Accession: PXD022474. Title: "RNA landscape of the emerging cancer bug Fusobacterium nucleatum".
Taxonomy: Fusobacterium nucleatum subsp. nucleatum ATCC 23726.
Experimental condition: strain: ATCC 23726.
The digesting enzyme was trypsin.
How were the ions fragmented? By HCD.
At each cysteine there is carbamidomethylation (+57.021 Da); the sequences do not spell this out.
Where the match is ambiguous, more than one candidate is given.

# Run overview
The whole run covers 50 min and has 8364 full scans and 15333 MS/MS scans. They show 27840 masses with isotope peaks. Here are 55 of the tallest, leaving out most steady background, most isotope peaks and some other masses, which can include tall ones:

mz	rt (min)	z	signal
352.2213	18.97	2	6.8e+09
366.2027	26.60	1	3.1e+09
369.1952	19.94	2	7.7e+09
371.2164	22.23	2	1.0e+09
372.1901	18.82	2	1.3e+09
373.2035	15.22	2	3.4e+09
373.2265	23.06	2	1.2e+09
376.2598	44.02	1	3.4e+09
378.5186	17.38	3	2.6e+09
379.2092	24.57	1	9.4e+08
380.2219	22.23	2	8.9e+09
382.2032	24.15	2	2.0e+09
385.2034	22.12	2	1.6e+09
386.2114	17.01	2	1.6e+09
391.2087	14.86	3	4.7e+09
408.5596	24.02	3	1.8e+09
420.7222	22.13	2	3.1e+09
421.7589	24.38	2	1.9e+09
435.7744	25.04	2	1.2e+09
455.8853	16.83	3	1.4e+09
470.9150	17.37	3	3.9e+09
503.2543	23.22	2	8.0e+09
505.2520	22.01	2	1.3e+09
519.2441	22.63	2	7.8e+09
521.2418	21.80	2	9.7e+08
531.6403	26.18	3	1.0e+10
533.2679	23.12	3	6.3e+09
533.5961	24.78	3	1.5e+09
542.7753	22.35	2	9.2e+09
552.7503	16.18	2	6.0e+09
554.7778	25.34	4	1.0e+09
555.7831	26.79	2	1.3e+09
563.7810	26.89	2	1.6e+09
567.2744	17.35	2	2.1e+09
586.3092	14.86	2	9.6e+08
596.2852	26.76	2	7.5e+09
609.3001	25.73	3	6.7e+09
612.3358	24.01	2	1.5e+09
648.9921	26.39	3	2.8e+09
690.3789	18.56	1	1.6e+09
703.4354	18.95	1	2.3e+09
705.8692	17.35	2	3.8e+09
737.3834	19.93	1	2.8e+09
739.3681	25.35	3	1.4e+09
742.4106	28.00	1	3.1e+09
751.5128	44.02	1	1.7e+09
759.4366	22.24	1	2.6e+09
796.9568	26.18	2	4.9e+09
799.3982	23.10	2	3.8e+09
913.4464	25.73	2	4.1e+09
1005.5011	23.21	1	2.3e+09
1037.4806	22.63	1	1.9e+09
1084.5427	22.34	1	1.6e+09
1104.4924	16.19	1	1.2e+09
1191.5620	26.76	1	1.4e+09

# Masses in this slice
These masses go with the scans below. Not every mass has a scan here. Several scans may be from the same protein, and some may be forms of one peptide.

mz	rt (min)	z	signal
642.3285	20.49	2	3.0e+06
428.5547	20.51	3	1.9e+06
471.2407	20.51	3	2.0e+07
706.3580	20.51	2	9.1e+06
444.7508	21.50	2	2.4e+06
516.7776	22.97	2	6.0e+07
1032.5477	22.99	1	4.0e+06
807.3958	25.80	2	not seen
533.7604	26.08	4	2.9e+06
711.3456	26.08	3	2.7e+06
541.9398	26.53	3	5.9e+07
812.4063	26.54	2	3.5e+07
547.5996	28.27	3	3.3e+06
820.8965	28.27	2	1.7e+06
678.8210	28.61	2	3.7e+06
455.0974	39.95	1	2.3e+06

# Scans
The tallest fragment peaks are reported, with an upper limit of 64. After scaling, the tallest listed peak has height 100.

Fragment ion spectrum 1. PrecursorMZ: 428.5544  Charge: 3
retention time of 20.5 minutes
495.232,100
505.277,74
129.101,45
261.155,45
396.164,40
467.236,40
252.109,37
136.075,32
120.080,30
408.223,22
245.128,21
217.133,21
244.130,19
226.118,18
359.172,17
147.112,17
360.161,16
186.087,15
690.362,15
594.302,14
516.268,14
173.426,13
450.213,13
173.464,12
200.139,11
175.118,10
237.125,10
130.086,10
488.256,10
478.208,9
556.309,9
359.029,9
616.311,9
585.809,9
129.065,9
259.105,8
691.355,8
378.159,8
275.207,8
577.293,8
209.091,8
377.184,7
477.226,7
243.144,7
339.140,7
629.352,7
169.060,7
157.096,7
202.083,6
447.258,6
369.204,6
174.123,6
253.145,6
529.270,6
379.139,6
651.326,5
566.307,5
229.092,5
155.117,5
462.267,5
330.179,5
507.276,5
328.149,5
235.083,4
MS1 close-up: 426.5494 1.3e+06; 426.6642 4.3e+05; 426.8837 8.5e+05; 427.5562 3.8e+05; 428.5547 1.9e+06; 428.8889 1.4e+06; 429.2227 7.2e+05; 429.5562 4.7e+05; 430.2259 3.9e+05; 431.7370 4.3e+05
Sequence: HNSGVVGQPFNK - near certain
Protein: Major outer membrane protein (HMPREF0397_1003, D5RCR8)
Peak labels: 147.112 y1; 261.155 y2; 408.223 y3; 505.277 y4; 253.145 y4++; 690.362 y6; 252.109 b2; 339.140 b3; 396.164 b4; 495.232 b5; 594.302 b6; 651.326 b7; 129.101 y1-H2O; 130.086 y1-NH3; 243.144 y2-H2O; 244.130 y2-NH3; 488.256 y4-NH3; 616.311 y5-NH3; 235.083 b2-NH3; 378.159 b4-H2O; 379.139 b4-NH3; 477.226 b5-H2O; 478.208 b5-NH3; 467.236 a5; 566.307 a6; 157.096 int GV; 186.087 int GQ; 202.083 int NS; 217.133 int PF-CO; 226.118 int QP; 245.128 int PF; 259.105 int NSG; 359.172 int PFN; 120.080 immonium F

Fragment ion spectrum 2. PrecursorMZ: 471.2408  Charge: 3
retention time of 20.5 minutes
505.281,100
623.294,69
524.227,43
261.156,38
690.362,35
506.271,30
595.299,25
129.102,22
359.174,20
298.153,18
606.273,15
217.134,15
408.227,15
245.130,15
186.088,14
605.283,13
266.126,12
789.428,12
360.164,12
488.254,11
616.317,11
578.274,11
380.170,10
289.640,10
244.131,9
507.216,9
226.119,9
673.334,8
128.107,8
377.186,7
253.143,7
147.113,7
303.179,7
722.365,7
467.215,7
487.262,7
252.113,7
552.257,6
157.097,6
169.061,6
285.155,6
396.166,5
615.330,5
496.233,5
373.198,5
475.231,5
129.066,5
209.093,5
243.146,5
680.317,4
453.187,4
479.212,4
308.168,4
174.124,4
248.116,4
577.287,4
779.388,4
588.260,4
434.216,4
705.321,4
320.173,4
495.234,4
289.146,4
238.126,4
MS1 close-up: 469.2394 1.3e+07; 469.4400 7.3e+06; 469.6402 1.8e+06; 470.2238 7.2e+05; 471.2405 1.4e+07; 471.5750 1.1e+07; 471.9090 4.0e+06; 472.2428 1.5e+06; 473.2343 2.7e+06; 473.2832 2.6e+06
Against scan 1, this peptide measures about 128.06 Da heavier. The two peak together, so the shorter may have broken off the longer in the ion source. Shared peaks include that scan's y1, y2, y3, y4, y4++ and y6. Moved by the same mass: scan 1's b2 to 380.170 (b4 here), b4 to 524.227 (b6 here), b5 to 623.294 (b7 here), b6 to 722.365 (b8 here), b7 to 779.388 (b9 here).
Sequence: AGHNSGVVGQPFNK - near certain
Protein: Major outer membrane protein (HMPREF0397_1003, D5RCR8)
Peak labels: 147.113 y1; 261.156 y2; 408.227 y3; 505.281 y4; 253.143 y4++; 690.362 y6; 789.428 y7; 129.066 b2; 266.126 b3; 380.170 b4; 524.227 b6; 623.294 b7; 722.365 b8; 779.388 b9; 129.102 y1-H2O; 243.146 y2-H2O; 244.131 y2-NH3; 488.254 y4-NH3; 616.317 y5-NH3; 673.334 y6-NH3; 248.116 b3-H2O; 605.283 b7-H2O; 606.273 b7-NH3; 705.321 b8-NH3; 238.126 a3; 496.233 a6; 595.299 a7; 157.097 int GV; 186.088 int GQ; 217.134 int PF-CO; 226.119 int QP; 245.130 int PF; 252.113 int HN; 359.174 int PFN; 396.166 int GHNS

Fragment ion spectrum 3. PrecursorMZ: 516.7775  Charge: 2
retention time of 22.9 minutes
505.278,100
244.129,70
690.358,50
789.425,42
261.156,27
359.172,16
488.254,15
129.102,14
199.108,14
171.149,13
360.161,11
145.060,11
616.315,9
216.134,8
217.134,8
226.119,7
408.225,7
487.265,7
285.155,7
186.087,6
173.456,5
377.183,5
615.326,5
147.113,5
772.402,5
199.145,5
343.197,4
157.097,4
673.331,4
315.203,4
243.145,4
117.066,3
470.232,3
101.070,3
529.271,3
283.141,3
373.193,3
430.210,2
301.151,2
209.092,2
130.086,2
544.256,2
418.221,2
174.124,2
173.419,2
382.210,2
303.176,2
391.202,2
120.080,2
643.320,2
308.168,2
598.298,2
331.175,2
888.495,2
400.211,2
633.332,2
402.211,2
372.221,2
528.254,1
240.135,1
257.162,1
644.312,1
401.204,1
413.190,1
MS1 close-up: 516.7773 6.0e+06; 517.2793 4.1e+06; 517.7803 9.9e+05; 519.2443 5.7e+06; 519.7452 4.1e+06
Against scan 1, the neutral mass is about 251.10 Da lighter. Recurring here: scan 1's y1, y2, y3, y4 and y6. Moved by the same mass: scan 1's b4 to 145.060 (b2 here), b5 to 244.129 (b3 here), b6 to 343.197 (b4 here).
Sequence: SGVVGQPFNK - near certain
Protein: Major outer membrane protein (HMPREF0397_1003, D5RCR8)
Peak labels: 147.113 y1; 261.156 y2; 408.225 y3; 505.278 y4; 633.332 y5; 690.358 y6; 789.425 y7; 888.495 y8; 145.060 b2; 244.129 b3; 343.197 b4; 772.402 b8; 129.102 y1-H2O; 130.086 y1-NH3; 243.145 y2-H2O; 391.202 y3-NH3; 487.265 y4-H2O; 488.254 y4-NH3; 616.315 y5-NH3; 673.331 y6-NH3; 226.119 b3-H2O; 382.210 b5-H2O; 117.066 a2; 216.134 a3; 315.203 a4; 157.097 int GV; 171.149 int VV-CO; 186.087 int GQ; 199.145 int VV; 283.141 int GQP; 285.155 int VGQ; 359.172 int PFN; 430.210 int GQPF; 101.070 immonium Q; 120.080 immonium F

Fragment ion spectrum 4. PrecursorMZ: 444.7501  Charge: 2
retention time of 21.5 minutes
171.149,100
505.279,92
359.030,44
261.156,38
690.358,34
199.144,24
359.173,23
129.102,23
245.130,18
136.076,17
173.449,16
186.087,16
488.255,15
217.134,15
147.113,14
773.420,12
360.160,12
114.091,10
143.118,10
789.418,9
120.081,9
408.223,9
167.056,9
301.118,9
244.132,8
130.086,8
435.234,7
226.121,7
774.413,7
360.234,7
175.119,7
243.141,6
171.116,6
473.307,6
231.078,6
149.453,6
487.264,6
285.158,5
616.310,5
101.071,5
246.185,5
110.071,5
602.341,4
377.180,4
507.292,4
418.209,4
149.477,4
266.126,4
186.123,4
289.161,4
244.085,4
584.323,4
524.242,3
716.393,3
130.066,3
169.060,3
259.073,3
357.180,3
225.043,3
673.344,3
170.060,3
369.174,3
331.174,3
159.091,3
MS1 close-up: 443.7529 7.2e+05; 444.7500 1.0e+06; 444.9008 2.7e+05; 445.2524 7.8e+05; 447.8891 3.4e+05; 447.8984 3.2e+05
Compared with scan 3, this peptide measures about 144.05 Da lighter. The peaks in common include that scan's y1, y2, y3, y4 and y6. Shifted by that mass: scan 3's b4 to 199.144 (b2 here).
Sequence: VVGQPFNK - near certain
Protein: Major outer membrane protein (HMPREF0397_1003, D5RCR8)
Peak labels: 147.113 y1; 261.156 y2; 408.223 y3; 505.279 y4; 690.358 y6; 199.144 b2; 129.102 y1-H2O; 130.086 y1-NH3; 244.132 y2-NH3; 487.264 y4-H2O; 488.255 y4-NH3; 616.310 y5-NH3; 171.149 a2; 186.087 int GQ; 217.134 int PF-CO; 226.121 int QP; 245.130 int PF; 285.158 int VGQ; 359.173 int PFN; 101.071 immonium Q; 120.081 immonium F

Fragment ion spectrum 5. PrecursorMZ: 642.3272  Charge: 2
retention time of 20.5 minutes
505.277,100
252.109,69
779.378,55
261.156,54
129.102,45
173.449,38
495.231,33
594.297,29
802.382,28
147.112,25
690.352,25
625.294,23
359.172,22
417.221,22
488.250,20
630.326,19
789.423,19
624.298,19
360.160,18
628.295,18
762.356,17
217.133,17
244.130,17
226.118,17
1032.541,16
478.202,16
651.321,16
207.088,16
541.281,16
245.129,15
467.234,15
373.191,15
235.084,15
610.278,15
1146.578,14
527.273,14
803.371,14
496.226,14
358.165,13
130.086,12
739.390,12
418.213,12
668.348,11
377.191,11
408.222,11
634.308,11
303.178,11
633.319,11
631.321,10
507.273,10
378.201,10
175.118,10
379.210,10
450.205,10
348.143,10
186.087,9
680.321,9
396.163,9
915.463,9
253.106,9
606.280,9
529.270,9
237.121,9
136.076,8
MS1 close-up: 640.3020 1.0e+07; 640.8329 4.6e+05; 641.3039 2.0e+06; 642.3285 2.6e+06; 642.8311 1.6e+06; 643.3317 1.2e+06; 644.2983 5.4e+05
The same neutral mass as scan 1, at another charge and at about the same time. Recurring here: that scan's b5, b6, b7, y1, y2, y3, y4 and y6.
Sequence: HNSGVVGQPFNK - near certain
Protein: Major outer membrane protein (HMPREF0397_1003, D5RCR8)
Peak labels: 147.112 y1; 261.156 y2; 408.222 y3; 505.277 y4; 690.352 y6; 789.423 y7; 1032.541 y10; 1146.578 y11; 252.109 b2; 396.163 b4; 495.231 b5; 594.297 b6; 651.321 b7; 779.378 b8; 129.102 y1-H2O; 130.086 y1-NH3; 244.130 y2-NH3; 488.250 y4-NH3; 235.084 b2-NH3; 478.202 b5-NH3; 762.356 b8-NH3; 467.234 a5; 633.319 prec-H2O++; 186.087 int GQ; 217.133 int PF-CO; 226.118 int QP; 245.129 int PF; 359.172 int PFN

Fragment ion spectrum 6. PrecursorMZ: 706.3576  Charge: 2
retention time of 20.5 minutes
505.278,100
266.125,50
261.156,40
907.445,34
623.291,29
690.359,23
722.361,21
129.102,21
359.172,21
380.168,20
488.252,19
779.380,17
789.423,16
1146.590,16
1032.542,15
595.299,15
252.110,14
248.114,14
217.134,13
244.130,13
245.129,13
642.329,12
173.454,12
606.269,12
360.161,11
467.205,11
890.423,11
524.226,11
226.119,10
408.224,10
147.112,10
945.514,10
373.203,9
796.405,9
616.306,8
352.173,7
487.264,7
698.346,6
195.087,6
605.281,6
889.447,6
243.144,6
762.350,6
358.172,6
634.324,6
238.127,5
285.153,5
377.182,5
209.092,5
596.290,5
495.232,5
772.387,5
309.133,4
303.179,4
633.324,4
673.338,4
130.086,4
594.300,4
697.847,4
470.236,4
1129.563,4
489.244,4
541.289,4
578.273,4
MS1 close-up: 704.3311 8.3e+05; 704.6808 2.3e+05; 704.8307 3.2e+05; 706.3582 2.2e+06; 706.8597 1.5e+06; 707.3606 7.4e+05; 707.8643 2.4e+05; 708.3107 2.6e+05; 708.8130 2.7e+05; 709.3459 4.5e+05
The same neutral mass as scan 2, in a different charge state and at about the same time. The peaks in common include scan 2's b8, b9, y1, y2, y3, y4, y6 and y7.
Sequence: AGHNSGVVGQPFNK - near certain
Protein: Major outer membrane protein (HMPREF0397_1003, D5RCR8)
Peak labels: 147.112 y1; 261.156 y2; 408.224 y3; 505.278 y4; 690.359 y6; 789.423 y7; 945.514 y9; 1032.542 y10; 1146.590 y11; 642.329 y12++; 266.125 b3; 380.168 b4; 467.205 b5; 524.226 b6; 623.291 b7; 722.361 b8; 779.380 b9; 907.445 b10; 129.102 y1-H2O; 130.086 y1-NH3; 243.144 y2-H2O; 244.130 y2-NH3; 487.264 y4-H2O; 488.252 y4-NH3; 616.306 y5-NH3; 673.338 y6-NH3; 1129.563 y11-NH3; 248.114 b3-H2O; 605.281 b7-H2O; 606.269 b7-NH3; 762.350 b9-NH3; 238.127 a3; 352.173 a4; 595.299 a7; 697.847 prec-NH3++; 195.087 int GH; 217.134 int PF-CO; 226.119 int QP; 245.129 int PF; 252.110 int HN; 309.133 int GHN; 358.172 int NSGV; 359.172 int PFN; 698.346 prec-NH3++ 13C

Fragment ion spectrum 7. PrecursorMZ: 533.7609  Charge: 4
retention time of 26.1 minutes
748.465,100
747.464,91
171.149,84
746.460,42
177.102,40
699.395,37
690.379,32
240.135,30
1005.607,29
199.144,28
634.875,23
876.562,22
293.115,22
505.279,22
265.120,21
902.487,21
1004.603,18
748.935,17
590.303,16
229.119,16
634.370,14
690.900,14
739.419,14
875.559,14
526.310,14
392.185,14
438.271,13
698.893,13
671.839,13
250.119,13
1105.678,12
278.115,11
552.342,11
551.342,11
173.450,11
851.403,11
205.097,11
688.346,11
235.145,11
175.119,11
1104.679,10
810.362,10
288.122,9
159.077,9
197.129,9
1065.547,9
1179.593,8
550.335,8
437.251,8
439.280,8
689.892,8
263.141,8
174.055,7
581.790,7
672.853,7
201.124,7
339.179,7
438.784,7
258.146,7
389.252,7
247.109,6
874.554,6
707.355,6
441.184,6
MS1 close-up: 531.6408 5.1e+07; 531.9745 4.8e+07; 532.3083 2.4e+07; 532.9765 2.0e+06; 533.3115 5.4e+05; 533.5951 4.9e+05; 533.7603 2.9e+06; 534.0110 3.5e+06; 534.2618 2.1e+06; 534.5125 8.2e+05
Sequence: GFSAELNAYNYYNVHNKK - very likely
Protein: Major outer membrane protein (HMPREF0397_1003, D5RCR8)
Peak labels: 389.252 y3; 526.310 y4; 739.419 y6; 902.487 y7; 1065.547 y8; 1179.593 y9; 590.303 y9++; 671.839 y10++; 707.355 y11++; 205.097 b2; 581.790 y9-NH3++; 177.102 a2

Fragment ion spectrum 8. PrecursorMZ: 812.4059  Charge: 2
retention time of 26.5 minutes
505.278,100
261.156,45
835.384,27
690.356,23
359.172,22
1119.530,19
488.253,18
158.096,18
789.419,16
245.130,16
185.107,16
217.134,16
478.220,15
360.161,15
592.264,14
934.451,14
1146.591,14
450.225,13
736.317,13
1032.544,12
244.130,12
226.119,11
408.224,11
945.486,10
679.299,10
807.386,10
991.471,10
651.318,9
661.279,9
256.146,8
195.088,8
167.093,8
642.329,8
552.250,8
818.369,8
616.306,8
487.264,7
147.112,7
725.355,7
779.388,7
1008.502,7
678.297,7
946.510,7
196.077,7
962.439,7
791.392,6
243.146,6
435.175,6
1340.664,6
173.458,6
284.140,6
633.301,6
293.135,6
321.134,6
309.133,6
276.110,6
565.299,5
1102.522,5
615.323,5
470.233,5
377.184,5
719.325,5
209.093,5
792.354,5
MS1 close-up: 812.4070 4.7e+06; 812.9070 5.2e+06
Against scan 6, the neutral mass is about 212.10 Da heavier. The peaks in common include scan 6's y2, y3, y4, y6, y7, y10, y11 and y12++. Shifted by that mass: scan 6's b3 to 478.220 (b4 here), b4 to 592.264 (b5 here), b5 to 679.299 (b6 here), b6 to 736.317 (b7 here), b7 to 835.384 (b8 here).
Sequence: (+26.02)-WAGHNSGVVGQPFNK - very likely
Protein: Major outer membrane protein (HMPREF0397_1003, D5RCR8)
Peak labels: 147.112 y1; 261.156 y2; 408.224 y3; 505.278 y4; 690.356 y6; 789.419 y7; 1032.544 y10; 1146.591 y11; 642.329 y12++; 1340.664 y13; 284.140 b2; 478.220 b4; 592.264 b5; 679.299 b6; 736.317 b7; 835.384 b8; 934.451 b9; 991.471 b10; 1119.530 b11; 243.146 y2-H2O; 244.130 y2-NH3; 487.264 y4-H2O; 488.253 y4-NH3; 616.306 y5-NH3; 661.279 b6-H2O; 818.369 b8-NH3; 1102.522 b11-NH3; 185.107 a1; 256.146 a2; 450.225 a4; 807.386 a8; 167.093 int GH-CO; 195.088 int GH; 217.134 int PF-CO; 226.119 int QP; 245.130 int PF; 309.133 int GHN; 359.172 int PFN

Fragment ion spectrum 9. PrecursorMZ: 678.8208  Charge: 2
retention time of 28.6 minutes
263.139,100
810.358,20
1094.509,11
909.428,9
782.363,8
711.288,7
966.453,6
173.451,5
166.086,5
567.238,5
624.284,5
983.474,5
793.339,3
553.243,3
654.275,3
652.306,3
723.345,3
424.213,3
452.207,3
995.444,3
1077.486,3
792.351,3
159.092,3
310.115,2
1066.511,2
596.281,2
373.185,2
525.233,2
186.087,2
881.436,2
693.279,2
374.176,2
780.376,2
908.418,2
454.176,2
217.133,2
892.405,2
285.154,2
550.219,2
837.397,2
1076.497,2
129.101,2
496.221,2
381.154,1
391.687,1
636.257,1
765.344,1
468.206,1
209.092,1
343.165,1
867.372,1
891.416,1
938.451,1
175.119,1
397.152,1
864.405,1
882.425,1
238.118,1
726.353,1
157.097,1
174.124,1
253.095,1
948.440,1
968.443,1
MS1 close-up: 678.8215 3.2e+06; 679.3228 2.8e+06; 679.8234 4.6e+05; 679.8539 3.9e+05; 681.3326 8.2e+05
Sequence: WAGHDSGVVGQPF - near certain
Protein: Major outer membrane protein (HMPREF0397_1003, D5RCR8) (or a close relative)
Peak labels: 166.086 y1; 263.139 y2; 452.207 b4; 567.238 b5; 654.275 b6; 711.288 b7; 810.358 b8; 909.428 b9; 966.453 b10; 1094.509 b11; 596.281 b12++; 374.176 y3-NH3; 636.257 b6-H2O; 693.279 b7-H2O; 792.351 b8-H2O; 891.416 b9-H2O; 948.440 b10-H2O; 1076.497 b11-H2O; 1077.486 b11-NH3; 424.213 a4; 782.363 a8; 881.436 a9; 938.451 a10; 1066.511 a11; 157.097 int GV; 186.087 int GQ; 253.095 int HD; 310.115 int GHD; 381.154 int AGHD; 397.152 int GHDS; 159.092 immonium W

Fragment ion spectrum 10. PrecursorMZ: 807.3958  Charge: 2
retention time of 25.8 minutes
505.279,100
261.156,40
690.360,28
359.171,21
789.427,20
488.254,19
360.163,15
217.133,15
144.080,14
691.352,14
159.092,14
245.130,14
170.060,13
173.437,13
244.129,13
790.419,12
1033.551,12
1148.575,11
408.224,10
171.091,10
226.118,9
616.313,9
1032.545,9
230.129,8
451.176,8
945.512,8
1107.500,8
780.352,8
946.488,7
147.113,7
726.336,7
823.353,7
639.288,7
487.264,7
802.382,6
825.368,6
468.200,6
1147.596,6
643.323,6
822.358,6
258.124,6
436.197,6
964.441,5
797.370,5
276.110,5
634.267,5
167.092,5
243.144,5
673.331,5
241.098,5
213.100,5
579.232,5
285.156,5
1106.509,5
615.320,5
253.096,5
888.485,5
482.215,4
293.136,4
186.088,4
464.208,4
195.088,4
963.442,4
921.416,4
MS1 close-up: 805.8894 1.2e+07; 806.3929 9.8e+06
Relative to scan 8, this peptide measures about 10.02 Da lighter. Recurring here: that scan's y1, y2, y3, y4, y6, y7 and y10. Shifted by that mass: that scan's b4 to 468.200, b8 to 825.368.
Sequence: WAGH(+15.99)NSGVVGQPFNK - likely
Protein: Major outer membrane protein (HMPREF0397_1003, D5RCR8), if the peptide is right
Peak labels: 147.113 y1; 261.156 y2; 408.224 y3; 505.279 y4; 690.360 y6; 789.427 y7; 888.485 y8; 945.512 y9; 1032.545 y10; 258.124 b2; 468.200 b4; 825.368 b8; 243.144 y2-H2O; 244.129 y2-NH3; 487.264 y4-H2O; 488.254 y4-NH3; 616.313 y5-NH3; 673.331 y6-NH3; 963.442 b10-H2O; 964.441 b10-NH3; 230.129 a2; 797.370 a8; 186.088 int GQ; 217.133 int PF-CO; 226.118 int QP; 245.130 int PF; 285.156 int VGQ; 359.171 int PFN; 159.092 immonium W

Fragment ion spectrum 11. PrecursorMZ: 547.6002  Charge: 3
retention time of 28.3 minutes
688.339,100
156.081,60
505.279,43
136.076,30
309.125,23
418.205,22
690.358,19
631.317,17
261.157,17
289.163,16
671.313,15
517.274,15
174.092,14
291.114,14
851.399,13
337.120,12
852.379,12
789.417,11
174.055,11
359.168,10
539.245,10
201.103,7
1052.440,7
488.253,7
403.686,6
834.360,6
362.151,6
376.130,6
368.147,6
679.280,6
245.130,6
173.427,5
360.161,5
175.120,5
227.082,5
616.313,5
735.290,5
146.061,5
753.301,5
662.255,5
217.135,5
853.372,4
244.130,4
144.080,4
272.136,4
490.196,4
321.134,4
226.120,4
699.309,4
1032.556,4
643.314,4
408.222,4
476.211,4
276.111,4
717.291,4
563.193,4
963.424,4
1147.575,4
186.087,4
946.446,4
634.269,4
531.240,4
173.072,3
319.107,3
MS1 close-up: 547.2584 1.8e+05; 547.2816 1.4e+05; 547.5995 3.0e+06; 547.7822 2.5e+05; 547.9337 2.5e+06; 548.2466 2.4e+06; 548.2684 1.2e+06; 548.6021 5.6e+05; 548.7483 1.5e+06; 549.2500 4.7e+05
Relative to scan 8, this peptide measures about 16.98 Da heavier. The peaks in common include that scan's y2, y3, y4, y6, y7 and y10. Shifted by that mass: that scan's b7 to 753.301, b8 to 852.379.
Sequence: (+43.01)-WAGHNSGVVGQPFNK - very likely
Protein: Major outer membrane protein (HMPREF0397_1003, D5RCR8)
Peak labels: 261.157 y2; 408.222 y3; 505.279 y4; 690.358 y6; 789.417 y7; 1032.556 y10; 753.301 b7; 852.379 b8; 244.130 y2-NH3; 488.253 y4-NH3; 616.313 y5-NH3; 735.290 b7-H2O; 368.147 b7-H2O++; 834.360 b8-H2O

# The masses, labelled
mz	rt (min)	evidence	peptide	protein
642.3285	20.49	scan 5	HNSGVVGQPFNK	Major outer membrane protein (D5RCR8)
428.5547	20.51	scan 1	HNSGVVGQPFNK	Major outer membrane protein (D5RCR8)
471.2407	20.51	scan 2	AGHNSGVVGQPFNK	Major outer membrane protein (D5RCR8)
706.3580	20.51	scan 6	AGHNSGVVGQPFNK	Major outer membrane protein (D5RCR8)
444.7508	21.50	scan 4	VVGQPFNK	Major outer membrane protein (D5RCR8)
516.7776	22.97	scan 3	SGVVGQPFNK	Major outer membrane protein (D5RCR8)
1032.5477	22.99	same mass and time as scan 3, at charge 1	SGVVGQPFNK	Major outer membrane protein (D5RCR8)
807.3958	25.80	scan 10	WAGH(+15.99)NSGVVGQPFNK (uncertain)	Major outer membrane protein (D5RCR8), if the peptide is right
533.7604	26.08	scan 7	GFSAELNAYNYYNVHNKK	Major outer membrane protein (D5RCR8)
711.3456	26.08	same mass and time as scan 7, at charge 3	GFSAELNAYNYYNVHNKK	Major outer membrane protein (D5RCR8)
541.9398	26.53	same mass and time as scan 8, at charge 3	(+26.02)-WAGHNSGVVGQPFNK	Major outer membrane protein (D5RCR8)
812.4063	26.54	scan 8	(+26.02)-WAGHNSGVVGQPFNK	Major outer membrane protein (D5RCR8)
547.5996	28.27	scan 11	(+43.01)-WAGHNSGVVGQPFNK	Major outer membrane protein (D5RCR8)
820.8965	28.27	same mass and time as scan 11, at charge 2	(+43.01)-WAGHNSGVVGQPFNK	Major outer membrane protein (D5RCR8)
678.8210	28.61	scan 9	WAGHDSGVVGQPF	Major outer membrane protein (D5RCR8) (or a close relative)
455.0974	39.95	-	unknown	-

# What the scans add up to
- Scans 1, 2, 3, 4, 5, 6, 7, 8, 9 and 11: 7 peptides of Major outer membrane protein (HMPREF0397_1003, D5RCR8). These scans cover residues 200-214 and 233-250 of its 368 residues. 1 of the peptides could also come from a close relative. Scan 10 may belong here too.